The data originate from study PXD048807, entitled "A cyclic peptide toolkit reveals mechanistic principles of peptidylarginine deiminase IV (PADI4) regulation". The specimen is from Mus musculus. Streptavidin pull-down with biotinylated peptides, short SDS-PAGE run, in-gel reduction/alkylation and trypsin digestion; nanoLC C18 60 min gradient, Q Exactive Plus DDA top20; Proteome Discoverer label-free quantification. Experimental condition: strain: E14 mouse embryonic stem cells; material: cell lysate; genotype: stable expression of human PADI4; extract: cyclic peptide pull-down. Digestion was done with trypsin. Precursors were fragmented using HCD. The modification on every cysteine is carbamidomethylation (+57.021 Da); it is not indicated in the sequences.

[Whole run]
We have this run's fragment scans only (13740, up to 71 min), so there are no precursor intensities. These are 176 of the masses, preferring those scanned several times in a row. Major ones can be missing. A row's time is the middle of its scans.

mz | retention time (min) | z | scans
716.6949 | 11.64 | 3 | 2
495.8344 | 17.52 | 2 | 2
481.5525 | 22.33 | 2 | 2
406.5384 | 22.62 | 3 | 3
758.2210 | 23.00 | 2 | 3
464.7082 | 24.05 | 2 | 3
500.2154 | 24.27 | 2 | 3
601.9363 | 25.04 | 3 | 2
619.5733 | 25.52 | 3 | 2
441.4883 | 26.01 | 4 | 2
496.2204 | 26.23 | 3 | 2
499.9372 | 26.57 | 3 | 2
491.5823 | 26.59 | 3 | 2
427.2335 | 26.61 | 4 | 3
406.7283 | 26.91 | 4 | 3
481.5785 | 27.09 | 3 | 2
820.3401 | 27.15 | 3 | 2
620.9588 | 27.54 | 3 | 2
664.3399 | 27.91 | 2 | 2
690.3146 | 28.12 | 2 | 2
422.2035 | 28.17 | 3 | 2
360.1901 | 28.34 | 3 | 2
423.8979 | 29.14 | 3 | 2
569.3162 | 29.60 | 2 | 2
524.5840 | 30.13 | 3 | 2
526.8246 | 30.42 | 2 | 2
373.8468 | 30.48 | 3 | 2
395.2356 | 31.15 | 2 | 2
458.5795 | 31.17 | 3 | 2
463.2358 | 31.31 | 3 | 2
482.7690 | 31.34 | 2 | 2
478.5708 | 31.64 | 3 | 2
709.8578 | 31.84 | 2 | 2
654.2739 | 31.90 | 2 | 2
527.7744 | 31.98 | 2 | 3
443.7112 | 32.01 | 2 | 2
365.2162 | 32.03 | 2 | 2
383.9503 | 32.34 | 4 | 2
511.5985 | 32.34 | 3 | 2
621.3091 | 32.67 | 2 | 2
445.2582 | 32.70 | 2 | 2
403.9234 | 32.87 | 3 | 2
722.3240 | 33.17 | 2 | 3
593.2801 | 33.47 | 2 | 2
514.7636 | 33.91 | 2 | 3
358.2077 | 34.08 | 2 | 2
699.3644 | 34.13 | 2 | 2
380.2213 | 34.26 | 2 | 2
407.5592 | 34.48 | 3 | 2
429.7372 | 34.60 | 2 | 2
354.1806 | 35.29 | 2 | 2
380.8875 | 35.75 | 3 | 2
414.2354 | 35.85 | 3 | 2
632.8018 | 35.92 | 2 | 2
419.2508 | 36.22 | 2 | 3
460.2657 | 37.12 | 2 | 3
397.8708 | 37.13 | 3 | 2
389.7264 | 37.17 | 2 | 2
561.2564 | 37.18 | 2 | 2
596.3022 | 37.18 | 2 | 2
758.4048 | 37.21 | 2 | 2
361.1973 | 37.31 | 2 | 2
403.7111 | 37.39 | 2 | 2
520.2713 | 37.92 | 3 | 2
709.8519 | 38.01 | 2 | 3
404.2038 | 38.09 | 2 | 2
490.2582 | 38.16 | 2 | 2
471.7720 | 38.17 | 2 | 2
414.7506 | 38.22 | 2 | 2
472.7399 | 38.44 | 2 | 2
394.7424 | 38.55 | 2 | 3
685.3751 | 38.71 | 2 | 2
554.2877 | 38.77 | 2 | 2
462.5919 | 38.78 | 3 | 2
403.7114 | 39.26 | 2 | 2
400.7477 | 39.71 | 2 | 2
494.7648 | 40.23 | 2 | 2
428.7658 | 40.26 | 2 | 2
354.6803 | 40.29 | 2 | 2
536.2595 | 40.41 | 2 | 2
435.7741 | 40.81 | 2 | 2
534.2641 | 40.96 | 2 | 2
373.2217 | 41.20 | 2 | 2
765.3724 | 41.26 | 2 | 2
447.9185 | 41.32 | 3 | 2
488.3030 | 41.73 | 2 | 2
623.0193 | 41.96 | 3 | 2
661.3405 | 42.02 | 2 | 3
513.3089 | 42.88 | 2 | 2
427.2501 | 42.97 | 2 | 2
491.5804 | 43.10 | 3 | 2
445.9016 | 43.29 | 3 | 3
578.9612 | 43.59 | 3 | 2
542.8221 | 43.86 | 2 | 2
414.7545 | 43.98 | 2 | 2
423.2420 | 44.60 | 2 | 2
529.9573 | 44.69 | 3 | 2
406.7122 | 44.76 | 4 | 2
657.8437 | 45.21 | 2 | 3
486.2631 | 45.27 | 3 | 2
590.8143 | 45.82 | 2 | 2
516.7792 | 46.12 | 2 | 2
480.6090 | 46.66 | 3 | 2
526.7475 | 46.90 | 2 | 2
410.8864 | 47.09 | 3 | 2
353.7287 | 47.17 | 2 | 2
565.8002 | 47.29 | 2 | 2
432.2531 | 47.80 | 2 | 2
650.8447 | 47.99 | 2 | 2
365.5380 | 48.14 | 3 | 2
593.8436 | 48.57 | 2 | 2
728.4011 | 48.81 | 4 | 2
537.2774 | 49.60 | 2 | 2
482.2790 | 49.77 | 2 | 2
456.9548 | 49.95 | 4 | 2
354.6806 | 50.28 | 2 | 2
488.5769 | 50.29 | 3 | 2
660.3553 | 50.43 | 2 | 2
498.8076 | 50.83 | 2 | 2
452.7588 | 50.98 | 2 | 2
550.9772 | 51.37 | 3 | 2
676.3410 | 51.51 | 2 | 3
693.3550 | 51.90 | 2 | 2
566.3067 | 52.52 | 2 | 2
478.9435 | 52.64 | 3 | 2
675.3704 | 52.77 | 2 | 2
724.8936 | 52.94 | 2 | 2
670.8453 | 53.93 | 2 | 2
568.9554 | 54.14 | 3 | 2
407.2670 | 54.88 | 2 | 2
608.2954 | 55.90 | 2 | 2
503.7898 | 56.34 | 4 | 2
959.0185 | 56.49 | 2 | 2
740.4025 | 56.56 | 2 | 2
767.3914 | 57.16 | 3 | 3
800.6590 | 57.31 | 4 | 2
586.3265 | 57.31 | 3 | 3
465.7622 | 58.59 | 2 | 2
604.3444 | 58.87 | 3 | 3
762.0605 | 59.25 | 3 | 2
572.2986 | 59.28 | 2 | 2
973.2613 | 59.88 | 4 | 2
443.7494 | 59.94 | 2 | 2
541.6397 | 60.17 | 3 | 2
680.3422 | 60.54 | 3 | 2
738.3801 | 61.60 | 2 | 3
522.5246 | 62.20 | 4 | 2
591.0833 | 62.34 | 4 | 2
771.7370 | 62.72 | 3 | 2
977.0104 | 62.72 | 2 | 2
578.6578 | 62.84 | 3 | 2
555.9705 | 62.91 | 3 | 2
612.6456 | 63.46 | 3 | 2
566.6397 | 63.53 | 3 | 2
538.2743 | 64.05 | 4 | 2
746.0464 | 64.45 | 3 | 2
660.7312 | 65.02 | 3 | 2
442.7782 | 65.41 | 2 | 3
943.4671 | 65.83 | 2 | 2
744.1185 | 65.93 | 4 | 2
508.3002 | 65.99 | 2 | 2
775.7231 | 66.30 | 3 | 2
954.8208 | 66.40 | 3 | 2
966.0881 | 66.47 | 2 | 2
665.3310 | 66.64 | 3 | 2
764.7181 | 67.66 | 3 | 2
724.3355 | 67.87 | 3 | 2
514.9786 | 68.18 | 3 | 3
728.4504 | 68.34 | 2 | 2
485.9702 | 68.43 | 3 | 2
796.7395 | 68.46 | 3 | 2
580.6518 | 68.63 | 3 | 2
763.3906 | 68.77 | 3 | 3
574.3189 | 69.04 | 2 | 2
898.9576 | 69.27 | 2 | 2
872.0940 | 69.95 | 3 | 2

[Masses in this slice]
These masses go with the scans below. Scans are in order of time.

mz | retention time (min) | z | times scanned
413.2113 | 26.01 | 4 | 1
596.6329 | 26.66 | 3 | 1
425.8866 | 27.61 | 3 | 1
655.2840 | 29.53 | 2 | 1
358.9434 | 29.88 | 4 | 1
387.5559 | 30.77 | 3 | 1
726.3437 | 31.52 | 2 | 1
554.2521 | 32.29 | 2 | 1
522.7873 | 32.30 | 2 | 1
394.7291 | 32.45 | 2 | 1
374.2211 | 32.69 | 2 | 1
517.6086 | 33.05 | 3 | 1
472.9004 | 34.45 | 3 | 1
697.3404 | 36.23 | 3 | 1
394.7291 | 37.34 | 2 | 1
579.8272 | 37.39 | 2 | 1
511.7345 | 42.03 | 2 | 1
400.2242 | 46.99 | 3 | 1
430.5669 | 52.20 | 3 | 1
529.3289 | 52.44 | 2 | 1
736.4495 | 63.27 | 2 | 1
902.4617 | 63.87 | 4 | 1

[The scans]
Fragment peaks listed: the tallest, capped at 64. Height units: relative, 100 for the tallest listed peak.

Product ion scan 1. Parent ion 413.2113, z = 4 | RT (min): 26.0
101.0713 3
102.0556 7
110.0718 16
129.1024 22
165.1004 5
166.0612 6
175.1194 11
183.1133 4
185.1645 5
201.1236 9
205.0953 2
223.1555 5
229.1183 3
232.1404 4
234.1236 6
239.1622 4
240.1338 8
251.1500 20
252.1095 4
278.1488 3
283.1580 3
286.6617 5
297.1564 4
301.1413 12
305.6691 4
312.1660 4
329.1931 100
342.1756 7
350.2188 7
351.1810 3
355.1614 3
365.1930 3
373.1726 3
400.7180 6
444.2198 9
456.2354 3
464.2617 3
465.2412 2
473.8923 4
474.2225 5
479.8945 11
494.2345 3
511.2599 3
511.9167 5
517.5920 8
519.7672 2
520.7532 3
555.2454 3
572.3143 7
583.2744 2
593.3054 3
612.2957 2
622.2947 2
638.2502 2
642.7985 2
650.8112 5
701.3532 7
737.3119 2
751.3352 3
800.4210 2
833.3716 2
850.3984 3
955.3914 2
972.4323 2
Putative IDs: {"VLHNEQEVEKDPGR": "almost certain, 99%"}
Explained peaks:
101.0713 3 immonium Q
102.0556 7 immonium E
110.0718 16 immonium H
129.1024 22 none
165.1004 5 y3++
166.0612 6 none
175.1194 11 y1
183.1133 4 none
185.1645 5 a2
201.1236 9 int. EV-CO
205.0953 2 none
223.1555 5 int. LH-CO
229.1183 3 int. EV
232.1404 4 y2
234.1236 6 none
239.1622 4 none
240.1338 8 none
251.1500 20 int. LH
252.1095 4 int. HN
278.1488 3 y5-NH3++
283.1580 3 none
286.6617 5 y5++
297.1564 4 b5++
301.1413 12 none
305.6691 4 none
312.1660 4 y3-NH3
329.1931 100 y3
342.1756 7 y6-H2O++
350.2188 7 b3
351.1810 3 y6++
355.1614 3 int. EKD-H2O
365.1930 3 int. LHN
373.1726 3 int. EKD
400.7180 6 y7++
444.2198 9 y4
456.2354 3 y8-H2O++
464.2617 3 b4
465.2412 2 y8++
473.8923 4 none
474.2225 5 none
479.8945 11 y12+++
494.2345 3 int. LHNE
511.2599 3 none
511.9167 5 none
517.5920 8 y13+++
519.7672 2 none
520.7532 3 y9-NH3++
555.2454 3 none
572.3143 7 y5
583.2744 2 none
593.3054 3 b5
612.2957 2 none
622.2947 2 none
638.2502 2 none
642.7985 2 none
650.8112 5 y11++
701.3532 7 y6
737.3119 2 none
751.3352 3 none
800.4210 2 y7
833.3716 2 b7-NH3
850.3984 3 b7
955.3914 2 none
972.4323 2 none

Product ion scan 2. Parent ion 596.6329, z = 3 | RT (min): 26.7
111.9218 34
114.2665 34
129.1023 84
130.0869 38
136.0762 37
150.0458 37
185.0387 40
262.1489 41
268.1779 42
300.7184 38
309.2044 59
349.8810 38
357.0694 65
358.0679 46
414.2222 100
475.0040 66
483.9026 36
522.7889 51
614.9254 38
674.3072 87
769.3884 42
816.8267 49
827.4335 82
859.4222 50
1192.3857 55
Putative IDs: {"KSQSENLSSPQNNQVK": "about even, 60%"}
Explained peaks:
111.9218 34 none
114.2665 34 none
129.1023 84 y1-H2O
130.0869 38 y1-NH3
136.0762 37 none
150.0458 37 none
185.0387 40 none
262.1489 41 none
268.1779 42 none
300.7184 38 none
309.2044 59 none
349.8810 38 none
357.0694 65 none
358.0679 46 none
414.2222 100 y7++
475.0040 66 none
483.9026 36 none
522.7889 51 none
614.9254 38 none
674.3072 87 b6
769.3884 42 b7-H2O
816.8267 49 none
827.4335 82 y7
859.4222 50 none
1192.3857 55 none

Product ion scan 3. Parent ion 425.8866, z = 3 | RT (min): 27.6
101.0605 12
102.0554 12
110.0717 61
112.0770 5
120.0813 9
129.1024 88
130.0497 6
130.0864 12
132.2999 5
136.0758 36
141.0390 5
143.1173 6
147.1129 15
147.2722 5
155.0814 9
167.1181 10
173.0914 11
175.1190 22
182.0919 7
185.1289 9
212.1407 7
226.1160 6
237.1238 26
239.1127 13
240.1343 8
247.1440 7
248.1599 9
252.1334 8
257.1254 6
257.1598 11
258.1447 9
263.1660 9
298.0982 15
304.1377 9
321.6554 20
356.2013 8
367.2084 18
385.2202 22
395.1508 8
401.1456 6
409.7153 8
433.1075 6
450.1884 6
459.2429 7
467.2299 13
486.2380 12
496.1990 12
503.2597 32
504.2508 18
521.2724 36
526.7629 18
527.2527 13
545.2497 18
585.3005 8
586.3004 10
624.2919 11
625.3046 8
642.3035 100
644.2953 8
Putative IDs: {"KQYTIPCHTK": "almost certain, 99%"}
Explained peaks:
101.0605 12 none
102.0554 12 none
110.0717 61 immonium H
112.0770 5 none
120.0813 9 none
129.1024 88 y1-H2O
130.0497 6 none
130.0864 12 y1-NH3
132.2999 5 none
136.0758 36 immonium Y
141.0390 5 none
143.1173 6 none
147.1129 15 y1
147.2722 5 none
155.0814 9 none
167.1181 10 none
173.0914 11 none
175.1190 22 none
182.0919 7 none
185.1289 9 none
212.1407 7 none
226.1160 6 none
237.1238 26 none
239.1127 13 int. HT
240.1343 8 b2-NH3
247.1440 7 none
248.1599 9 y2
252.1334 8 b4-H2O++
257.1254 6 none
257.1598 11 b2
258.1447 9 none
263.1660 9 none
298.0982 15 int. CH
304.1377 9 none
321.6554 20 y5++
356.2013 8 none
367.2084 18 y3-H2O
385.2202 22 y3
395.1508 8 int. PCH
401.1456 6 none
409.7153 8 none
433.1075 6 none
450.1884 6 none
459.2429 7 none
467.2299 13 none
486.2380 12 none
496.1990 12 int. PCHT
503.2597 32 b4-H2O
504.2508 18 b4-NH3
521.2724 36 b4
526.7629 18 none
527.2527 13 none
545.2497 18 y4
585.3005 8 none
586.3004 10 none
624.2919 11 y5-H2O
625.3046 8 none
642.3035 100 y5
644.2953 8 none

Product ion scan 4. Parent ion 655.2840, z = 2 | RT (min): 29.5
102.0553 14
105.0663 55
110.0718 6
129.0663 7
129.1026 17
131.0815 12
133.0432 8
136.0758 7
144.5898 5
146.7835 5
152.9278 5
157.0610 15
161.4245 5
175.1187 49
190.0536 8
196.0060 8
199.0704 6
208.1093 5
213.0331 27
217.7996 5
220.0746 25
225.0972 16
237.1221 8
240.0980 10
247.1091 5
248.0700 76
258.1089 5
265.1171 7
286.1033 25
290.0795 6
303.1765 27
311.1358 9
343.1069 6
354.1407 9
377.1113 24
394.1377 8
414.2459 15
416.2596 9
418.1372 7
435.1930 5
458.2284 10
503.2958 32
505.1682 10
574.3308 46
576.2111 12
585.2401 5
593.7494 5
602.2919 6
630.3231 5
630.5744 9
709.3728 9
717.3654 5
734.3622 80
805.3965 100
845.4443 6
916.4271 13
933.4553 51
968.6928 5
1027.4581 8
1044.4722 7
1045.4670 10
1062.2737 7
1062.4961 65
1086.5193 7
Putative IDs: {"SCEQACASLQR": "almost certain, 99%"}
Explained peaks:
102.0553 14 immonium E
105.0663 55 none
110.0718 6 none
129.0663 7 none
129.1026 17 none
131.0815 12 none
133.0432 8 immonium C(cam)
136.0758 7 none
144.5898 5 none
146.7835 5 none
152.9278 5 none
157.0610 15 none
161.4245 5 none
175.1187 49 y1
190.0536 8 none
196.0060 8 none
199.0704 6 none
208.1093 5 none
213.0331 27 none
217.7996 5 none
220.0746 25 a2
225.0972 16 none
237.1221 8 none
240.0980 10 int. EQ-H2O
247.1091 5 none
248.0700 76 b2
258.1089 5 int. EQ
265.1171 7 none
286.1033 25 none
290.0795 6 int. CE
303.1765 27 y2
311.1358 9 none
343.1069 6 none
354.1407 9 none
377.1113 24 b3
394.1377 8 none
414.2459 15 none
416.2596 9 y3
418.1372 7 int. CEQ
435.1930 5 none
458.2284 10 y8-H2O++
503.2958 32 y4
505.1682 10 b4
574.3308 46 y5
576.2111 12 b5
585.2401 5 none
593.7494 5 none
602.2919 6 none
630.3231 5 none
630.5744 9 none
709.3728 9 none
717.3654 5 none
734.3622 80 y6
805.3965 100 y7
845.4443 6 none
916.4271 13 y8-NH3
933.4553 51 y8
968.6928 5 none
1027.4581 8 none
1044.4722 7 none
1045.4670 10 y9-NH3
1062.2737 7 none
1062.4961 65 y9
1086.5193 7 none

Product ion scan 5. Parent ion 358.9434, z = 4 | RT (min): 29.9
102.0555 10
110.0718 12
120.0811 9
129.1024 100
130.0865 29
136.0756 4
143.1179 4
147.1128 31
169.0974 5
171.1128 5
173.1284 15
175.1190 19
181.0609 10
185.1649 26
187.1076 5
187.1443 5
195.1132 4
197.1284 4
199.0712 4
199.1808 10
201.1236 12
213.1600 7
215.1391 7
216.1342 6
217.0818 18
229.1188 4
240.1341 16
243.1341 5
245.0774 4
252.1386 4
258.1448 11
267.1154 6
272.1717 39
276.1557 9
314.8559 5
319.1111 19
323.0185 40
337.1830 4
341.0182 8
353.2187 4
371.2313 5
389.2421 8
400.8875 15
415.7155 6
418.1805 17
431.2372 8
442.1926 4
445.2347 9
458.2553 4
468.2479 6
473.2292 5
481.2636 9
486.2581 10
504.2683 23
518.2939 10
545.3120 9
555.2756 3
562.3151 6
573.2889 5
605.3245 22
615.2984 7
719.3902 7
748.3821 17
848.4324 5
Putative IDs: {"VDEKLESKDIEK": "almost certain, 99%"}
Explained peaks:
102.0555 10 immonium E
110.0718 12 none
120.0811 9 none
129.1024 100 y1-H2O
130.0865 29 y1-NH3
136.0756 4 none
143.1179 4 none
147.1128 31 y1
169.0974 5 none
171.1128 5 none
173.1284 15 none
175.1190 19 none
181.0609 10 none
185.1649 26 none
187.1076 5 a2
187.1443 5 none
195.1132 4 none
197.1284 4 none
199.0712 4 none
199.1808 10 none
201.1236 12 none
213.1600 7 none
215.1391 7 none
216.1342 6 none
217.0818 18 none
229.1188 4 none
240.1341 16 none
243.1341 5 none
245.0774 4 none
252.1386 4 none
258.1448 11 y2-H2O
267.1154 6 none
272.1717 39 none
276.1557 9 y2
314.8559 5 none
319.1111 19 none
323.0185 40 none
337.1830 4 none
341.0182 8 none
353.2187 4 none
371.2313 5 y3-H2O
389.2421 8 y3
400.8875 15 none
415.7155 6 y7-H2O++
418.1805 17 none
431.2372 8 none
442.1926 4 none
445.2347 9 y11+++
458.2553 4 none
468.2479 6 none
473.2292 5 none
481.2636 9 y8++
486.2581 10 y4-H2O
504.2683 23 y4
518.2939 10 none
545.3120 9 y9++
555.2756 3 none
562.3151 6 none
573.2889 5 none
605.3245 22 none
615.2984 7 none
719.3902 7 y6
748.3821 17 none
848.4324 5 y7

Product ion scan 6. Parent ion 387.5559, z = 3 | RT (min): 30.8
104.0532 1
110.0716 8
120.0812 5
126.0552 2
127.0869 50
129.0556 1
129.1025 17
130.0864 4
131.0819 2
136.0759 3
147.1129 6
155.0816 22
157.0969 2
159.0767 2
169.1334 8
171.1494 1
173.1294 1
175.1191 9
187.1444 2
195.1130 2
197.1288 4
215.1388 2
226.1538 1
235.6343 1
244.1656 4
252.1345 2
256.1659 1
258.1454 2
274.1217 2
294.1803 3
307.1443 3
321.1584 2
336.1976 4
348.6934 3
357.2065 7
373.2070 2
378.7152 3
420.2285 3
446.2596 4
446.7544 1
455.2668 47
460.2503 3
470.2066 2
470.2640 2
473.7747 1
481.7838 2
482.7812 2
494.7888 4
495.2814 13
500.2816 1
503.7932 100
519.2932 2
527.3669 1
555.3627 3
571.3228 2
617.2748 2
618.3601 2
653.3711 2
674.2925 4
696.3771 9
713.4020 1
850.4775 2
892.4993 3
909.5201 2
Putative IDs: {"GPPPVPRPTSR": "almost certain, 99%"}
Explained peaks:
104.0532 1 none
110.0716 8 none
120.0812 5 none
126.0552 2 none
127.0869 50 a2
129.0556 1 none
129.1025 17 none
130.0864 4 none
131.0819 2 none
136.0759 3 none
147.1129 6 none
155.0816 22 b2
157.0969 2 none
159.0767 2 none
169.1334 8 int. PV-CO
171.1494 1 none
173.1294 1 none
175.1191 9 y1
187.1444 2 none
195.1130 2 int. PP
197.1288 4 int. PV
215.1388 2 none
226.1538 1 none
235.6343 1 none
244.1656 4 none
252.1345 2 b3
256.1659 1 none
258.1454 2 none
274.1217 2 none
294.1803 3 int. PPV
307.1443 3 none
321.1584 2 none
336.1976 4 y9+++
348.6934 3 y6-NH3++
357.2065 7 y6++
373.2070 2 none
378.7152 3 none
420.2285 3 none
446.2596 4 y8-H2O++
446.7544 1 y8-NH3++
455.2668 47 y8++
460.2503 3 y4
470.2066 2 none
470.2640 2 none
473.7747 1 none
481.7838 2 none
482.7812 2 none
494.7888 4 y9-H2O++
495.2814 13 y9-NH3++
500.2816 1 none
503.7932 100 y9++
519.2932 2 none
527.3669 1 none
555.3627 3 none
571.3228 2 none
617.2748 2 none
618.3601 2 none
653.3711 2 none
674.2925 4 none
696.3771 9 y6-NH3
713.4020 1 y6
850.4775 2 none
892.4993 3 y8-NH3
909.5201 2 y8

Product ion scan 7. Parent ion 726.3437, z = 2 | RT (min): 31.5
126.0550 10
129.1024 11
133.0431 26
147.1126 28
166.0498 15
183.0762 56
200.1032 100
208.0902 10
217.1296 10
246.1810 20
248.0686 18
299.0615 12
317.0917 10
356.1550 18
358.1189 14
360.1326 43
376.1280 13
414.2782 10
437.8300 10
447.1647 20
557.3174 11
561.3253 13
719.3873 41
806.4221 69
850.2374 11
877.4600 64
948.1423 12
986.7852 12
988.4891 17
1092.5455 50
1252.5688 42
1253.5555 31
Putative IDs: {"AQCSQASGTSDLVK": "almost certain, 99%"}
Explained peaks:
126.0550 10 none
129.1024 11 y1-H2O
133.0431 26 immonium C(cam)
147.1126 28 y1
166.0498 15 none
183.0762 56 b2-NH3
200.1032 100 b2
208.0902 10 none
217.1296 10 none
246.1810 20 y2
248.0686 18 int. CS
299.0615 12 none
317.0917 10 none
356.1550 18 none
358.1189 14 int. QCS-H2O
360.1326 43 b3
376.1280 13 int. QCS
414.2782 10 none
437.8300 10 none
447.1647 20 b4
557.3174 11 none
561.3253 13 y5
719.3873 41 y7
806.4221 69 y8
850.2374 11 none
877.4600 64 y9
948.1423 12 none
986.7852 12 none
988.4891 17 y10-NH3
1092.5455 50 y11
1252.5688 42 y12
1253.5555 31 none

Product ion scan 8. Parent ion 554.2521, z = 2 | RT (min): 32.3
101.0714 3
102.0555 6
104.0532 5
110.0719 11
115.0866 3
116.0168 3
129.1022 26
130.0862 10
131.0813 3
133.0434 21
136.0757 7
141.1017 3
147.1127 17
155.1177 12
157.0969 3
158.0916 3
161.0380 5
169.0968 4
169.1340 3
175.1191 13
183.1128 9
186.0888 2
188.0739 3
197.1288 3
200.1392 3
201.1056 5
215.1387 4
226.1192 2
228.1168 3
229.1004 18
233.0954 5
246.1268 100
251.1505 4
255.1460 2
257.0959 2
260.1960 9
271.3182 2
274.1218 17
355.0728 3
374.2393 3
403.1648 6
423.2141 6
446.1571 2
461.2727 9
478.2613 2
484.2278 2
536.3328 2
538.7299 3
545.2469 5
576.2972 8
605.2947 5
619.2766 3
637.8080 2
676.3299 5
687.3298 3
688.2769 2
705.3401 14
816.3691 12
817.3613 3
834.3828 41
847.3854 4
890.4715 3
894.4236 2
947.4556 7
Putative IDs: {"CLEEDSNLK": "almost certain, 99%"}
Explained peaks:
101.0714 3 none
102.0555 6 immonium E
104.0532 5 none
110.0719 11 none
115.0866 3 none
116.0168 3 none
129.1022 26 y1-H2O
130.0862 10 y1-NH3
131.0813 3 none
133.0434 21 a1
136.0757 7 none
141.1017 3 none
147.1127 17 y1
155.1177 12 none
157.0969 3 none
158.0916 3 none
161.0380 5 none
169.0968 4 none
169.1340 3 none
175.1191 13 none
183.1128 9 none
186.0888 2 none
188.0739 3 none
197.1288 3 none
200.1392 3 none
201.1056 5 none
215.1387 4 none
226.1192 2 none
228.1168 3 none
229.1004 18 none
233.0954 5 none
246.1268 100 a2
251.1505 4 none
255.1460 2 none
257.0959 2 none
260.1960 9 y2
271.3182 2 none
274.1218 17 b2
355.0728 3 none
374.2393 3 y3
403.1648 6 b3
423.2141 6 none
446.1571 2 none
461.2727 9 y4
478.2613 2 none
484.2278 2 none
536.3328 2 none
538.7299 3 none
545.2469 5 parent-H2O++
576.2972 8 y5
605.2947 5 none
619.2766 3 none
637.8080 2 none
676.3299 5 none
687.3298 3 y6-H2O
688.2769 2 none
705.3401 14 y6
816.3691 12 y7-H2O
817.3613 3 y7-NH3
834.3828 41 y7
847.3854 4 none
890.4715 3 none
894.4236 2 none
947.4556 7 none

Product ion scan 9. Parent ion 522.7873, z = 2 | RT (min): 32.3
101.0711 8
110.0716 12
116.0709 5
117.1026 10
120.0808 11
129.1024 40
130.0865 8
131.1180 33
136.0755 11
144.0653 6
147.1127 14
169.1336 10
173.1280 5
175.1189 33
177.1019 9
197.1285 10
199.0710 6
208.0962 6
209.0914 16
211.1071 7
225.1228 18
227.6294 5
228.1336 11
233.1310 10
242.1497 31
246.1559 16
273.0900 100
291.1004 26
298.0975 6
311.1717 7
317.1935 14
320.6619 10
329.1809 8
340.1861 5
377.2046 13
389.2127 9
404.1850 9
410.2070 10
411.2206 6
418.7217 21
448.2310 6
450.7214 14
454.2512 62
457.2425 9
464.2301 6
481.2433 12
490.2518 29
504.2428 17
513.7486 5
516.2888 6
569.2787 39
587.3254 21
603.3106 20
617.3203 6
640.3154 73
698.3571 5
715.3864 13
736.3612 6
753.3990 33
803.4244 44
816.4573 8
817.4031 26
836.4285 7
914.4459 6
Putative IDs: {"LQSIVDNQK": "almost certain, 99%"}
Explained peaks:
101.0711 8 immonium Q
110.0716 12 none
116.0709 5 none
117.1026 10 none
120.0808 11 none
129.1024 40 y1-H2O
130.0865 8 y1-NH3
131.1180 33 none
136.0755 11 none
144.0653 6 none
147.1127 14 y1
169.1336 10 none
173.1280 5 none
175.1189 33 none
177.1019 9 none
197.1285 10 none
199.0710 6 none
208.0962 6 none
209.0914 16 none
211.1071 7 none
225.1228 18 b2-NH3
227.6294 5 none
228.1336 11 none
233.1310 10 none
242.1497 31 b2
246.1559 16 none
273.0900 100 none
291.1004 26 none
298.0975 6 none
311.1717 7 b3-H2O
317.1935 14 none
320.6619 10 none
329.1809 8 b3
340.1861 5 none
377.2046 13 none
389.2127 9 y3
404.1850 9 none
410.2070 10 none
411.2206 6 none
418.7217 21 none
448.2310 6 none
450.7214 14 none
454.2512 62 none
457.2425 9 y8-H2O++
464.2301 6 none
481.2433 12 none
490.2518 29 none
504.2428 17 y4
513.7486 5 none
516.2888 6 none
569.2787 39 none
587.3254 21 none
603.3106 20 y5
617.3203 6 none
640.3154 73 none
698.3571 5 none
715.3864 13 none
736.3612 6 none
753.3990 33 none
803.4244 44 y7
816.4573 8 none
817.4031 26 none
836.4285 7 none
914.4459 6 y8-NH3

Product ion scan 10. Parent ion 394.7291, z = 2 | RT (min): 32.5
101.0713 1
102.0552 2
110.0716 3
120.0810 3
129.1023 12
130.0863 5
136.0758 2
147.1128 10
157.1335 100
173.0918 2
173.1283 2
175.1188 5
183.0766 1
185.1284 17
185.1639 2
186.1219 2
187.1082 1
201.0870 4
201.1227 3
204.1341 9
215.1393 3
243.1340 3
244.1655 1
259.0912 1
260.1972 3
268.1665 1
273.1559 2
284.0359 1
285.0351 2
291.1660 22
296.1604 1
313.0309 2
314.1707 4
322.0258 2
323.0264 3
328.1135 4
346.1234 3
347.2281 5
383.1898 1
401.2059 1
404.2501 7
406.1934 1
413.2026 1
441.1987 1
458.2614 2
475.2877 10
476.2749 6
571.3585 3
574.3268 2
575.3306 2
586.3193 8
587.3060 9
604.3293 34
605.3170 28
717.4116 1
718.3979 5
Putative IDs: {"AIEALSGK": "almost certain, 99%"}
Explained peaks:
101.0713 1 none
102.0552 2 immonium E
110.0716 3 none
120.0810 3 none
129.1023 12 y1-H2O
130.0863 5 y1-NH3
136.0758 2 none
147.1128 10 y1
157.1335 100 a2
173.0918 2 int. EA-CO
173.1283 2 int. LS-CO
175.1188 5 none
183.0766 1 int. EA-H2O
185.1284 17 b2
185.1639 2 none
186.1219 2 y2-H2O
187.1082 1 y2-NH3
201.0870 4 int. EA
201.1227 3 int. LS
204.1341 9 y2
215.1393 3 int. IE-CO
243.1340 3 int. IE
244.1655 1 none
259.0912 1 none
260.1972 3 none
268.1665 1 none
273.1559 2 y3-H2O
284.0359 1 none
285.0351 2 none
291.1660 22 y3
296.1604 1 b3-H2O
313.0309 2 none
314.1707 4 b3
322.0258 2 none
323.0264 3 none
328.1135 4 none
346.1234 3 none
347.2281 5 none
383.1898 1 none
401.2059 1 int. EALS
404.2501 7 y4
406.1934 1 none
413.2026 1 none
441.1987 1 none
458.2614 2 y5-NH3
475.2877 10 y5
476.2749 6 none
571.3585 3 none
574.3268 2 none
575.3306 2 none
586.3193 8 y6-H2O
587.3060 9 y6-NH3
604.3293 34 y6
605.3170 28 none
717.4116 1 y7
718.3979 5 none

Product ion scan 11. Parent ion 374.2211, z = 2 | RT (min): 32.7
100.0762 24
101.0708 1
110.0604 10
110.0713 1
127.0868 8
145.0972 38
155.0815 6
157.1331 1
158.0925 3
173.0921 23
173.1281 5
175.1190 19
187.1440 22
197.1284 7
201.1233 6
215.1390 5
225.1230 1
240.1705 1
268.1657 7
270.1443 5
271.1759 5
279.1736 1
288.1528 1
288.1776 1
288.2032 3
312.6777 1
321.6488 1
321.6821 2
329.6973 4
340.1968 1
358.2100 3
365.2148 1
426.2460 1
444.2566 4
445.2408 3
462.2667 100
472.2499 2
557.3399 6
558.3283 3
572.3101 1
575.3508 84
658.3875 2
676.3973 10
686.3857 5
Putative IDs: {"ATLSSIR": "almost certain, 99%"}
Explained peaks:
100.0762 24 none
101.0708 1 none
110.0604 10 none
110.0713 1 none
127.0868 8 none
145.0972 38 a2
155.0815 6 b2-H2O
157.1331 1 none
158.0925 3 y1-NH3
173.0921 23 b2
173.1281 5 int. LS-CO
175.1190 19 y1
187.1440 22 int. TL-CO
197.1284 7 int. TL-H2O
201.1233 6 int. LS
215.1390 5 int. TL
225.1230 1 none
240.1705 1 none
268.1657 7 b3-H2O
270.1443 5 int. LSS-H2O
271.1759 5 y2-NH3
279.1736 1 y5-H2O++
288.1528 1 int. LSS
288.1776 1 y5++
288.2032 3 y2
312.6777 1 none
321.6488 1 none
321.6821 2 none
329.6973 4 y6-H2O++
340.1968 1 none
358.2100 3 y3-NH3
365.2148 1 parent-H2O++
426.2460 1 none
444.2566 4 y4-H2O
445.2408 3 y4-NH3
462.2667 100 y4
472.2499 2 none
557.3399 6 y5-H2O
558.3283 3 y5-NH3
572.3101 1 none
575.3508 84 y5
658.3875 2 y6-H2O
676.3973 10 y6
686.3857 5 none

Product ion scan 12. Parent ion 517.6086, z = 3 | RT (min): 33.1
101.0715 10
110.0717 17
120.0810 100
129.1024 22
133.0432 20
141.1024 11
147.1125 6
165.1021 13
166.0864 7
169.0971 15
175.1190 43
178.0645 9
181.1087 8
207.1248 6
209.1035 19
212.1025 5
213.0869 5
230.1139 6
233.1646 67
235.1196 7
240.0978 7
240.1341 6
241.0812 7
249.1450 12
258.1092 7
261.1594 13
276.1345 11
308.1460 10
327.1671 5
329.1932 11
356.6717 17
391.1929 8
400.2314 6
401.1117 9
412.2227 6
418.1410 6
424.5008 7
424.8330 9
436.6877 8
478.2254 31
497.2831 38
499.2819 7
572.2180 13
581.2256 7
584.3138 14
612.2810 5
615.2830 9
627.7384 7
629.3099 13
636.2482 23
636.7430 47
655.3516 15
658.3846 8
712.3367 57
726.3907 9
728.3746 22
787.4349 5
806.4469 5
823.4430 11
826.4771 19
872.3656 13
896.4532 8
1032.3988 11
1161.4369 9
Putative IDs: {"KPMSANVPAASPAPGR": "almost certain, 99%"}
Explained peaks:
101.0715 10 none
110.0717 17 none
120.0810 100 none
129.1024 22 none
133.0432 20 none
141.1024 11 none
147.1125 6 none
165.1021 13 y3++
166.0864 7 none
169.0971 15 none
175.1190 43 y1
178.0645 9 none
181.1087 8 none
207.1248 6 none
209.1035 19 none
212.1025 5 int. AAS-H2O
213.0869 5 none
230.1139 6 int. AAS
233.1646 67 none
235.1196 7 none
240.0978 7 none
240.1341 6 int. PAA
241.0812 7 none
249.1450 12 y5++
258.1092 7 none
261.1594 13 none
276.1345 11 none
308.1460 10 none
327.1671 5 int. PAAS
329.1932 11 y3
356.6717 17 none
391.1929 8 none
400.2314 6 y4
401.1117 9 none
412.2227 6 y9++
418.1410 6 none
424.5008 7 none
424.8330 9 none
436.6877 8 none
478.2254 31 none
497.2831 38 y5
499.2819 7 none
572.2180 13 none
581.2256 7 none
584.3138 14 y6
612.2810 5 b6-NH3
615.2830 9 none
627.7384 7 none
629.3099 13 b6
636.2482 23 none
636.7430 47 none
655.3516 15 y7
658.3846 8 none
712.3367 57 none
726.3907 9 y8
728.3746 22 b7
787.4349 5 none
806.4469 5 none
823.4430 11 y9
826.4771 19 none
872.3656 13 none
896.4532 8 none
1032.3988 11 none
1161.4369 9 none
Likely co-fragmented peptide: LFQECCPHSTDR, 3+, precursor 517.22. Ions: 261.1594 = b2, 391.1929 = y3, 478.2254 = y4, 615.2830 = y5, 712.3367 = y6, 872.3656 = y7, 1032.3988 = y8, 1161.4369 = y9

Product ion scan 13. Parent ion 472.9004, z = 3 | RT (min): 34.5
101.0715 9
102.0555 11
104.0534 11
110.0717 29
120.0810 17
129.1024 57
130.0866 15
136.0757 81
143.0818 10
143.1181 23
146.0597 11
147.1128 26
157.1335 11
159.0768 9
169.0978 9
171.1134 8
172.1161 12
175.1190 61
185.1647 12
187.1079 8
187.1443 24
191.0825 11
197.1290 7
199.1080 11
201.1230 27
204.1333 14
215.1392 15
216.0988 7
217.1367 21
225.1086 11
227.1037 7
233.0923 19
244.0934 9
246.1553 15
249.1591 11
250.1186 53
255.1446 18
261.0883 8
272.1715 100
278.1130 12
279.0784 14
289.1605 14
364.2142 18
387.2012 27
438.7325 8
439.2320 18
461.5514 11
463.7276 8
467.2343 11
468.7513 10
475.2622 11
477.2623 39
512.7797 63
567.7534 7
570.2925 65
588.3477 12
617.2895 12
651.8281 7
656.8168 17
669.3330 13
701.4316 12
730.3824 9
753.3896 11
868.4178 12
Putative IDs: {"NYDAPEAVREPR": "almost certain, 99%"}
Explained peaks:
101.0715 9 none
102.0555 11 immonium E
104.0534 11 none
110.0717 29 none
120.0810 17 none
129.1024 57 none
130.0866 15 none
136.0757 81 immonium Y
143.0818 10 none
143.1181 23 int. AV-CO
146.0597 11 none
147.1128 26 none
157.1335 11 none
159.0768 9 none
169.0978 9 int. AP
171.1134 8 int. AV
172.1161 12 none
175.1190 61 y1
185.1647 12 none
187.1079 8 none
187.1443 24 none
191.0825 11 none
197.1290 7 none
199.1080 11 int. PE-CO
201.1230 27 none
204.1333 14 none
215.1392 15 none
216.0988 7 none
217.1367 21 none
225.1086 11 none
227.1037 7 int. PE
233.0923 19 none
244.0934 9 none
246.1553 15 none
249.1591 11 none
250.1186 53 a2
255.1446 18 y2-NH3
261.0883 8 b2-NH3
272.1715 100 y2
278.1130 12 b2
279.0784 14 none
289.1605 14 none
364.2142 18 y6++
387.2012 27 none
438.7325 8 none
439.2320 18 none
461.5514 11 none
463.7276 8 none
467.2343 11 none
468.7513 10 y8-NH3++
475.2622 11 none
477.2623 39 y8++
512.7797 63 y9++
567.7534 7 none
570.2925 65 y10++
588.3477 12 none
617.2895 12 none
651.8281 7 y11++
656.8168 17 none
669.3330 13 none
701.4316 12 none
730.3824 9 none
753.3896 11 none
868.4178 12 none

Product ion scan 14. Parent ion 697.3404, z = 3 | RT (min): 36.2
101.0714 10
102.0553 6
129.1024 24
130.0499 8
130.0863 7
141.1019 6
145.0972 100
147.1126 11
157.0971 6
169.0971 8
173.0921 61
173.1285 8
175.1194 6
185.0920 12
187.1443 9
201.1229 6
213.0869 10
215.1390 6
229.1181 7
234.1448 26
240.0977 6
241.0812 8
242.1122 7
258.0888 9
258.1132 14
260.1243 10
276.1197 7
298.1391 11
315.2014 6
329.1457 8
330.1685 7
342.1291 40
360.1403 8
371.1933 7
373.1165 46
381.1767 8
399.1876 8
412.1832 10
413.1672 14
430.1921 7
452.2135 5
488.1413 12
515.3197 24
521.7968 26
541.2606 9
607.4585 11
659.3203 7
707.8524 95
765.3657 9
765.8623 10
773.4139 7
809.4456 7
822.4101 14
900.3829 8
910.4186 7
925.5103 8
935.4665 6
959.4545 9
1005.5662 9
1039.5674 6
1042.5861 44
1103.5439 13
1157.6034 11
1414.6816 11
Putative IDs: {"TASSTLDPCDPSSQKPAISK": "almost certain, 99%"}
Explained peaks:
101.0714 10 immonium Q
102.0553 6 none
129.1024 24 y1-H2O
130.0499 8 none
130.0863 7 y1-NH3
141.1019 6 int. PA-CO
145.0972 100 a2
147.1126 11 y1
157.0971 6 int. PS-CO
169.0971 8 int. PA
173.0921 61 b2
173.1285 8 none
175.1194 6 none
185.0920 12 int. PS
187.1443 9 int. TL-CO
201.1229 6 y4-NH3++
213.0869 10 int. DP
215.1390 6 int. TL
229.1181 7 int. LD
234.1448 26 y2
240.0977 6 none
241.0812 8 none
242.1122 7 b3-H2O
258.0888 9 int. PC
258.1132 14 none
260.1243 10 b3
276.1197 7 int. SST
298.1391 11 none
315.2014 6 none
329.1457 8 b4-H2O
330.1685 7 none
342.1291 40 none
360.1403 8 none
371.1933 7 none
373.1165 46 int. DPC
381.1767 8 none
399.1876 8 none
412.1832 10 none
413.1672 14 none
430.1921 7 b5-H2O
452.2135 5 none
488.1413 12 int. DPCD
515.3197 24 y5
521.7968 26 y10++
541.2606 9 none
607.4585 11 none
659.3203 7 y12++
707.8524 95 y13++
765.3657 9 y14++
765.8623 10 y14++ 13C
773.4139 7 none
809.4456 7 none
822.4101 14 none
900.3829 8 none
910.4186 7 none
925.5103 8 none
935.4665 6 none
959.4545 9 y18++
1005.5662 9 none
1039.5674 6 none
1042.5861 44 y10
1103.5439 13 none
1157.6034 11 y11
1414.6816 11 none

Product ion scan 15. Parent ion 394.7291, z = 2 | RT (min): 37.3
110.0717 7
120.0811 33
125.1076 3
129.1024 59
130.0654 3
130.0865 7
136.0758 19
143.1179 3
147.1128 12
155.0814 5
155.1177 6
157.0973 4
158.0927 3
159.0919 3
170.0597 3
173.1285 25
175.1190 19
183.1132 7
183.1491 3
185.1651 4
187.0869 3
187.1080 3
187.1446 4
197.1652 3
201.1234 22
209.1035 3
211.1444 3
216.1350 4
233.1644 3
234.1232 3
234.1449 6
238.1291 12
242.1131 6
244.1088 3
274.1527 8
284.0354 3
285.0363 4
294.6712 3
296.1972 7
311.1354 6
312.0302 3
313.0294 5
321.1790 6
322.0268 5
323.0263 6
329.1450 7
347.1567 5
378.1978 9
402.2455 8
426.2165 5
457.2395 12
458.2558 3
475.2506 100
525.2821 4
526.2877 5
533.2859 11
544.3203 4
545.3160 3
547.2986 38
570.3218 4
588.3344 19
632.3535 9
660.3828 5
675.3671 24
Putative IDs: {"LSLPGSSK": "almost certain, 99%"}
Explained peaks:
110.0717 7 none
120.0811 33 none
125.1076 3 none
129.1024 59 y1-H2O
130.0654 3 none
130.0865 7 y1-NH3
136.0758 19 none
143.1179 3 none
147.1128 12 y1
155.0814 5 int. PG
155.1177 6 none
157.0973 4 none
158.0927 3 none
159.0919 3 none
170.0597 3 none
173.1285 25 a2
175.1190 19 none
183.1132 7 b2-H2O
183.1491 3 int. LP-CO
185.1651 4 none
187.0869 3 none
187.1080 3 none
187.1446 4 none
197.1652 3 none
201.1234 22 b2
209.1035 3 none
211.1444 3 int. LP
216.1350 4 y2-H2O
233.1644 3 none
234.1232 3 none
234.1449 6 y2
238.1291 12 y5++
242.1131 6 int. PGS
244.1088 3 none
274.1527 8 none
284.0354 3 none
285.0363 4 none
294.6712 3 y6++
296.1972 7 b3-H2O
311.1354 6 none
312.0302 3 none
313.0294 5 none
321.1790 6 y3
322.0268 5 none
323.0263 6 none
329.1450 7 int. PGSS
347.1567 5 none
378.1978 9 y4
402.2455 8 none
426.2165 5 none
457.2395 12 y5-H2O
458.2558 3 none
475.2506 100 y5
525.2821 4 none
526.2877 5 none
533.2859 11 none
544.3203 4 none
545.3160 3 none
547.2986 38 none
570.3218 4 y6-H2O
588.3344 19 y6
632.3535 9 none
660.3828 5 none
675.3671 24 y7

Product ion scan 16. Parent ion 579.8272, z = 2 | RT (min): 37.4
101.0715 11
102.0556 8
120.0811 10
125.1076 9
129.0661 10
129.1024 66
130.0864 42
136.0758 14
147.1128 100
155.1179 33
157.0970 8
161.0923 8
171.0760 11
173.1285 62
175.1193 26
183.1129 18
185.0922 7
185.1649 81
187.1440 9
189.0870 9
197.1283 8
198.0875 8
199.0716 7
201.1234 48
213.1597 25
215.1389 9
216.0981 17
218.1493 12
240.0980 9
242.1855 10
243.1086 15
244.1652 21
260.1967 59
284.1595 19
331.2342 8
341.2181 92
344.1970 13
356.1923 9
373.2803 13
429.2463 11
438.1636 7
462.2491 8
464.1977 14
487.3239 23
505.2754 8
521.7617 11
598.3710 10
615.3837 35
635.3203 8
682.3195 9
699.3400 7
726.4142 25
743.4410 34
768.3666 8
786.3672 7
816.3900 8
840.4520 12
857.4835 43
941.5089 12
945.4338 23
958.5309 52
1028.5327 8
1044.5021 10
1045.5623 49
Putative IDs: {"LSTNQQNILK": "almost certain, 99%"}
Explained peaks:
101.0715 11 immonium Q
102.0556 8 none
120.0811 10 none
125.1076 9 none
129.0661 10 none
129.1024 66 y1-H2O
130.0864 42 y1-NH3
136.0758 14 none
147.1128 100 y1
155.1179 33 none
157.0970 8 none
161.0923 8 int. ST-CO
171.0760 11 int. ST-H2O
173.1285 62 a2
175.1193 26 none
183.1129 18 b2-H2O
185.0922 7 none
185.1649 81 none
187.1440 9 none
189.0870 9 int. ST
197.1283 8 none
198.0875 8 int. TN-H2O
199.0716 7 none
201.1234 48 b2
213.1597 25 none
215.1389 9 none
216.0981 17 int. TN
218.1493 12 none
240.0980 9 none
242.1855 10 y2-H2O
243.1086 15 int. NQ
244.1652 21 none
260.1967 59 y2
284.1595 19 b3-H2O
331.2342 8 none
341.2181 92 int. NIL
344.1970 13 none
356.1923 9 int. QNI
373.2803 13 y3
429.2463 11 y7++
438.1636 7 none
462.2491 8 none
464.1977 14 none
487.3239 23 y4
505.2754 8 none
521.7617 11 none
598.3710 10 none
615.3837 35 y5
635.3203 8 none
682.3195 9 none
699.3400 7 none
726.4142 25 y6-NH3
743.4410 34 y6
768.3666 8 b7-H2O
786.3672 7 b7
816.3900 8 none
840.4520 12 y7-NH3
857.4835 43 y7
941.5089 12 y8-NH3
945.4338 23 none
958.5309 52 y8
1028.5327 8 y9-NH3
1044.5021 10 none
1045.5623 49 y9

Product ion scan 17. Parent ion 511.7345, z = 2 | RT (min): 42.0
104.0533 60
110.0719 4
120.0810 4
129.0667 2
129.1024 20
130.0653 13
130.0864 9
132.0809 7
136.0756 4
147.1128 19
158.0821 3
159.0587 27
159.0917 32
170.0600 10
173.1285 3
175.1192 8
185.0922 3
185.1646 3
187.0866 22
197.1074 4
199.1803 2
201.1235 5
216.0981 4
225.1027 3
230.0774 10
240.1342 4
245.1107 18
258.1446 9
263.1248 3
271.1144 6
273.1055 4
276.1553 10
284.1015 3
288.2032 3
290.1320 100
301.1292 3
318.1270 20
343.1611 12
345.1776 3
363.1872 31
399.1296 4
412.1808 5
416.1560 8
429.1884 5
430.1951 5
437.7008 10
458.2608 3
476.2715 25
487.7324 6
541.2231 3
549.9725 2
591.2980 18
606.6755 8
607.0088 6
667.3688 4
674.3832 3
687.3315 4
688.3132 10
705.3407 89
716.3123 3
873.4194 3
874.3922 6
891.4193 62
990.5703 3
Putative IDs: {"MWNDLSEK": "almost certain, 99%"}
Explained peaks:
104.0533 60 immonium M
110.0719 4 none
120.0810 4 none
129.0667 2 none
129.1024 20 y1-H2O
130.0653 13 none
130.0864 9 y1-NH3
132.0809 7 none
136.0756 4 none
147.1128 19 y1
158.0821 3 none
159.0587 27 none
159.0917 32 immonium W
170.0600 10 none
173.1285 3 int. LS-CO
175.1192 8 none
185.0922 3 none
185.1646 3 none
187.0866 22 none
197.1074 4 none
199.1803 2 none
201.1235 5 int. LS
216.0981 4 none
225.1027 3 none
230.0774 10 int. ND
240.1342 4 none
245.1107 18 none
258.1446 9 y2-H2O
263.1248 3 none
271.1144 6 none
273.1055 4 none
276.1553 10 y2
284.1015 3 none
288.2032 3 none
290.1320 100 a2
301.1292 3 int. WN
318.1270 20 b2
343.1611 12 int. NDL
345.1776 3 y3-H2O
363.1872 31 y3
399.1296 4 none
412.1808 5 none
416.1560 8 int. WND
429.1884 5 none
430.1951 5 int. NDLS
437.7008 10 y7-NH3++
458.2608 3 y4-H2O
476.2715 25 y4
487.7324 6 none
541.2231 3 none
549.9725 2 none
591.2980 18 y5
606.6755 8 none
607.0088 6 none
667.3688 4 none
674.3832 3 none
687.3315 4 y6-H2O
688.3132 10 y6-NH3
705.3407 89 y6
716.3123 3 none
873.4194 3 none
874.3922 6 y7-NH3
891.4193 62 y7
990.5703 3 none

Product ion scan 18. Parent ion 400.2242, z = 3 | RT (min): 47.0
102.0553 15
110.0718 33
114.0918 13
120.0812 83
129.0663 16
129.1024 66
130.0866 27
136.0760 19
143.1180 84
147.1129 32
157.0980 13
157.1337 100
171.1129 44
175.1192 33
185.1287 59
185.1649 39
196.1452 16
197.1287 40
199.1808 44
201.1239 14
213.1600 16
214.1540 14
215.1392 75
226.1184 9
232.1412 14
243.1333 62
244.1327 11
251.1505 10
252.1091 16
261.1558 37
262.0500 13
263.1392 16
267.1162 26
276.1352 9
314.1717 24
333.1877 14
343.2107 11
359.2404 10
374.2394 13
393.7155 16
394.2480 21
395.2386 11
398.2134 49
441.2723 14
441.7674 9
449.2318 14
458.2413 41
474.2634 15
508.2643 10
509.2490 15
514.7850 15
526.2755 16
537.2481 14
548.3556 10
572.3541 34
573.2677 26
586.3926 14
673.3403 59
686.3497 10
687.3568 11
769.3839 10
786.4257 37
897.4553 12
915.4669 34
Putative IDs: {"VALEIFQHNK": "almost certain, 99%"}
Explained peaks:
102.0553 15 immonium E
110.0718 33 immonium H
114.0918 13 none
120.0812 83 immonium F
129.0663 16 none
129.1024 66 y1-H2O
130.0866 27 y1-NH3
136.0760 19 none
143.1180 84 a2
147.1129 32 y1
157.0980 13 none
157.1337 100 none
171.1129 44 b2
175.1192 33 none
185.1287 59 none
185.1649 39 none
196.1452 16 none
197.1287 40 none
199.1808 44 none
201.1239 14 none
213.1600 16 none
214.1540 14 none
215.1392 75 none
226.1184 9 none
232.1412 14 none
243.1333 62 none
244.1327 11 y2-NH3
251.1505 10 none
252.1091 16 none
261.1558 37 y2
262.0500 13 none
263.1392 16 none
267.1162 26 none
276.1352 9 none
314.1717 24 int. ALE
333.1877 14 none
343.2107 11 none
359.2404 10 none
374.2394 13 none
393.7155 16 y6++
394.2480 21 none
395.2386 11 none
398.2134 49 y3
441.2723 14 none
441.7674 9 none
449.2318 14 y7-H2O++
458.2413 41 y7++
474.2634 15 none
508.2643 10 y4-H2O
509.2490 15 y4-NH3
514.7850 15 y8++
526.2755 16 y4
537.2481 14 none
548.3556 10 none
572.3541 34 none
573.2677 26 none
586.3926 14 none
673.3403 59 y5
686.3497 10 none
687.3568 11 none
769.3839 10 none
786.4257 37 y6
897.4553 12 y7-H2O
915.4669 34 y7

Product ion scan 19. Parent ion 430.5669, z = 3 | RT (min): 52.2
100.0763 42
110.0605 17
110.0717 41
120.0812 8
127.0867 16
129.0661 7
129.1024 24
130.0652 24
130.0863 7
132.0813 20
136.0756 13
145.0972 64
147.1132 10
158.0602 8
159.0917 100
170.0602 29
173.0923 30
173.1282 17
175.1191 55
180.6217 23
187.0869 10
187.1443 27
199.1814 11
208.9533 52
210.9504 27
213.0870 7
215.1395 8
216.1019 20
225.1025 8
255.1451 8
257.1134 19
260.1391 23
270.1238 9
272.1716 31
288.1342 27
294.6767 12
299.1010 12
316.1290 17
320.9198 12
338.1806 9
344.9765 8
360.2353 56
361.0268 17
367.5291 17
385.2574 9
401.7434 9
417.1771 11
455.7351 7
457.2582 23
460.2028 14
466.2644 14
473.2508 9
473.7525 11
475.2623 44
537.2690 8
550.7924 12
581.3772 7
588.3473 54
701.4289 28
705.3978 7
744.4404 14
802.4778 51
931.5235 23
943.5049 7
Putative IDs: {"ATWETILDGKR": "almost certain, 99%"}
Explained peaks:
100.0763 42 none
110.0605 17 none
110.0717 41 none
120.0812 8 none
127.0867 16 none
129.0661 7 none
129.1024 24 none
130.0652 24 none
130.0863 7 none
132.0813 20 none
136.0756 13 none
145.0972 64 a2
147.1132 10 none
158.0602 8 none
159.0917 100 immonium W
170.0602 29 none
173.0923 30 b2
173.1282 17 none
175.1191 55 y1
180.6217 23 y3++
187.0869 10 none
187.1443 27 int. TI-CO
199.1814 11 none
208.9533 52 none
210.9504 27 none
213.0870 7 none
215.1395 8 int. TI
216.1019 20 none
225.1025 8 none
255.1451 8 none
257.1134 19 none
260.1391 23 int. TW-CO
270.1238 9 int. TW-H2O
272.1716 31 none
288.1342 27 int. TW
294.6767 12 y5++
299.1010 12 none
316.1290 17 int. WE
320.9198 12 none
338.1806 9 none
344.9765 8 none
360.2353 56 y3
361.0268 17 none
367.5291 17 none
385.2574 9 none
401.7434 9 y7++
417.1771 11 int. TWE
455.7351 7 none
457.2582 23 none
460.2028 14 none
466.2644 14 y8++
473.2508 9 none
473.7525 11 none
475.2623 44 y4
537.2690 8 none
550.7924 12 y9-NH3++
581.3772 7 none
588.3473 54 y5
701.4289 28 y6
705.3978 7 none
744.4404 14 none
802.4778 51 y7
931.5235 23 y8
943.5049 7 none

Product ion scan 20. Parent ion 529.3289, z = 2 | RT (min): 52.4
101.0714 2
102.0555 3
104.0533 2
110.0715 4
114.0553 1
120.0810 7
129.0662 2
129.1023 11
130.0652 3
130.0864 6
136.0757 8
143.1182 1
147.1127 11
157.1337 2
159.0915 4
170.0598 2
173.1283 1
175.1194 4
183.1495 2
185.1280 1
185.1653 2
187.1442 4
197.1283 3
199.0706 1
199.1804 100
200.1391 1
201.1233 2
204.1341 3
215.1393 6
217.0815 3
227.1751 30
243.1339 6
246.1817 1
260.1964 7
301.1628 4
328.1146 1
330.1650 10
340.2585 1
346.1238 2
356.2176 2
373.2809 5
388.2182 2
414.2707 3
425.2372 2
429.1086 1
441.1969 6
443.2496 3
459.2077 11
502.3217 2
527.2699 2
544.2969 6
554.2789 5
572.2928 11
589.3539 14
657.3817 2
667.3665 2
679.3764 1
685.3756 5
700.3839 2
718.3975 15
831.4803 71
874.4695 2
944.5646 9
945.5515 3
Putative IDs: {"IILESELIK": "almost certain, 99%"}
Explained peaks:
101.0714 2 none
102.0555 3 immonium E
104.0533 2 none
110.0715 4 none
114.0553 1 none
120.0810 7 none
129.0662 2 none
129.1023 11 y1-H2O
130.0652 3 none
130.0864 6 y1-NH3
136.0757 8 none
143.1182 1 none
147.1127 11 y1
157.1337 2 none
159.0915 4 none
170.0598 2 none
173.1283 1 none
175.1194 4 none
183.1495 2 none
185.1280 1 none
185.1653 2 none
187.1442 4 none
197.1283 3 none
199.0706 1 int. ES-H2O
199.1804 100 a2
200.1391 1 none
201.1233 2 none
204.1341 3 none
215.1393 6 int. LE-CO
217.0815 3 int. ES
227.1751 30 b2
243.1339 6 int. LE
246.1817 1 none
260.1964 7 y2
301.1628 4 none
328.1146 1 int. ESE-H2O
330.1650 10 int. LES
340.2585 1 b3
346.1238 2 int. ESE
356.2176 2 int. ILE
373.2809 5 y3
388.2182 2 none
414.2707 3 none
425.2372 2 none
429.1086 1 none
441.1969 6 none
443.2496 3 int. ILES
459.2077 11 int. LESE
502.3217 2 y4
527.2699 2 none
544.2969 6 none
554.2789 5 none
572.2928 11 none
589.3539 14 y5
657.3817 2 a6
667.3665 2 b6-H2O
679.3764 1 none
685.3756 5 b6
700.3839 2 y6-H2O
718.3975 15 y6
831.4803 71 y7
874.4695 2 none
944.5646 9 y8
945.5515 3 none

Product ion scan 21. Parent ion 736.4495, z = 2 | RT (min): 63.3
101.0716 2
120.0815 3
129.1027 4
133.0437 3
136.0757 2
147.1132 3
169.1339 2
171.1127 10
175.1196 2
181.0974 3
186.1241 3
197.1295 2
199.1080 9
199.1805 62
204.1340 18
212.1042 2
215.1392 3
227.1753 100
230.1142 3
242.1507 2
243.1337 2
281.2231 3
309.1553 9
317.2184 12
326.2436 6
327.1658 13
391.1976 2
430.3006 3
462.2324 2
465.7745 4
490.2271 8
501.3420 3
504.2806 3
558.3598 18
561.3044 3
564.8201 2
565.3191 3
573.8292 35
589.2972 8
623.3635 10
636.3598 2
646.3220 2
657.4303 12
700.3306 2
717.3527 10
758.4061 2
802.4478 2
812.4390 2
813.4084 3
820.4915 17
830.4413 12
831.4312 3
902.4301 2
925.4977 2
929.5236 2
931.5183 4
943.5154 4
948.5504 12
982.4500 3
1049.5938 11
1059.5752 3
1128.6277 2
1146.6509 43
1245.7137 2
Putative IDs: {"LLVPTQYVGAIIGK": "almost certain, 99%"}
Explained peaks:
101.0716 2 immonium Q
120.0815 3 none
129.1027 4 y1-H2O
133.0437 3 none
136.0757 2 immonium Y
147.1132 3 y1
169.1339 2 int. VP-CO
171.1127 10 int. IG
175.1196 2 none
181.0974 3 int. PT-H2O
186.1241 3 y2-H2O
197.1295 2 int. VP
199.1080 9 int. PT
199.1805 62 a2
204.1340 18 y2
212.1042 2 int. TQ-H2O
215.1392 3 none
227.1753 100 b2
230.1142 3 int. TQ
242.1507 2 int. GAI
243.1337 2 none
281.2231 3 none
309.1553 9 int. PTQ-H2O
317.2184 12 y3
326.2436 6 b3
327.1658 13 int. PTQ
391.1976 2 int. QYV
430.3006 3 y4
462.2324 2 none
465.7745 4 none
490.2271 8 int. PTQY
501.3420 3 y5
504.2806 3 none
558.3598 18 y6
561.3044 3 none
564.8201 2 y11-H2O++
565.3191 3 y11-NH3++
573.8292 35 y11++
589.2972 8 int. PTQYV
623.3635 10 y12++
636.3598 2 none
646.3220 2 int. PTQYVG
657.4303 12 y7
700.3306 2 none
717.3527 10 none
758.4061 2 none
802.4478 2 none
812.4390 2 none
813.4084 3 none
820.4915 17 y8
830.4413 12 none
831.4312 3 none
902.4301 2 none
925.4977 2 none
929.5236 2 none
931.5183 4 y9-NH3
943.5154 4 none
948.5504 12 y9
982.4500 3 none
1049.5938 11 y10
1059.5752 3 none
1128.6277 2 none
1146.6509 43 y11
1245.7137 2 y12

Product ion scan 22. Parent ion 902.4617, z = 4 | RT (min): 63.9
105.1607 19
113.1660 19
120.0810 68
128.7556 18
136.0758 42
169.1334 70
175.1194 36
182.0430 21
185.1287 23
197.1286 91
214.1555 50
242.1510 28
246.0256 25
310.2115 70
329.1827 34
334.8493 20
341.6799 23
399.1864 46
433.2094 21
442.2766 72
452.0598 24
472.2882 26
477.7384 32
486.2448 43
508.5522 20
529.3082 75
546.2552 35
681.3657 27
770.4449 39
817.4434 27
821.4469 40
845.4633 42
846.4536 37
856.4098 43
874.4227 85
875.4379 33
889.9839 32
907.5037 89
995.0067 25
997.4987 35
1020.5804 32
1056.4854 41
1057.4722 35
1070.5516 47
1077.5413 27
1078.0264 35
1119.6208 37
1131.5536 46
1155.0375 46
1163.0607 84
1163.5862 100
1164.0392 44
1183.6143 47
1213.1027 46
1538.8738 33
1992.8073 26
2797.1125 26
Putative IDs: {"QLSPTEAFPVLVGDM(ox)DNSGSLNAQVIHQLSPGLR": "highly likely, 90%"}
Explained peaks:
105.1607 19 none
113.1660 19 none
120.0810 68 immonium F
128.7556 18 none
136.0758 42 none
169.1334 70 none
175.1194 36 y1
182.0430 21 none
185.1287 23 none
197.1286 91 none
214.1555 50 a2
242.1510 28 b2
246.0256 25 none
310.2115 70 int. PVL
329.1827 34 b3
334.8493 20 none
341.6799 23 none
399.1864 46 int. PTEA
433.2094 21 none
442.2766 72 y4
452.0598 24 none
472.2882 26 none
477.7384 32 none
486.2448 43 none
508.5522 20 none
529.3082 75 y5
546.2552 35 int. PTEAF
681.3657 27 none
770.4449 39 y7
817.4434 27 none
821.4469 40 none
845.4633 42 y16++
846.4536 37 none
856.4098 43 b8-H2O
874.4227 85 b8
875.4379 33 none
889.9839 32 none
907.5037 89 y8
995.0067 25 y19-NH3++
997.4987 35 none
1020.5804 32 y9
1056.4854 41 none
1057.4722 35 none
1070.5516 47 b10
1077.5413 27 none
1078.0264 35 none
1119.6208 37 none
1131.5536 46 none
1155.0375 46 none
1163.0607 84 y22++
1163.5862 100 none
1164.0392 44 none
1183.6143 47 b11
1213.1027 46 none
1538.8738 33 none
1992.8073 26 none
2797.1125 26 none

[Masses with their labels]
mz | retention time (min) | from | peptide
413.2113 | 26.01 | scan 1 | VLHNEQEVEKDPGR
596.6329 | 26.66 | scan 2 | KSQSENLSSPQNNQVK (uncertain)
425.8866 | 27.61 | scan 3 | KQYTIPCHTK
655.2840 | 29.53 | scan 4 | SCEQACASLQR
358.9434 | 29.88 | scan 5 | VDEKLESKDIEK
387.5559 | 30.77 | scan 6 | GPPPVPRPTSR
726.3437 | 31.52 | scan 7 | AQCSQASGTSDLVK
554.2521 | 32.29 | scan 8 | CLEEDSNLK
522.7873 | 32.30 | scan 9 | LQSIVDNQK
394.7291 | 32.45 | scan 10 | AIEALSGK
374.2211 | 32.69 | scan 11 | ATLSSIR
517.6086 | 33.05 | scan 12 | KPMSANVPAASPAPGR
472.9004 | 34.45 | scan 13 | NYDAPEAVREPR
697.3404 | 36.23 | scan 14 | TASSTLDPCDPSSQKPAISK
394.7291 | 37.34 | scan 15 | LSLPGSSK
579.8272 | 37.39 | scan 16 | LSTNQQNILK
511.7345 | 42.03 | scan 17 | MWNDLSEK
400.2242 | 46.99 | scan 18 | VALEIFQHNK
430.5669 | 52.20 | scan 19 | ATWETILDGKR
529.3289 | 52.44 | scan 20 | IILESELIK
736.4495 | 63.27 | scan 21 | LLVPTQYVGAIIGK
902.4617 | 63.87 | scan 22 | QLSPTEAFPVLVGDM(ox)DNSGSLNAQVIHQLSPGLR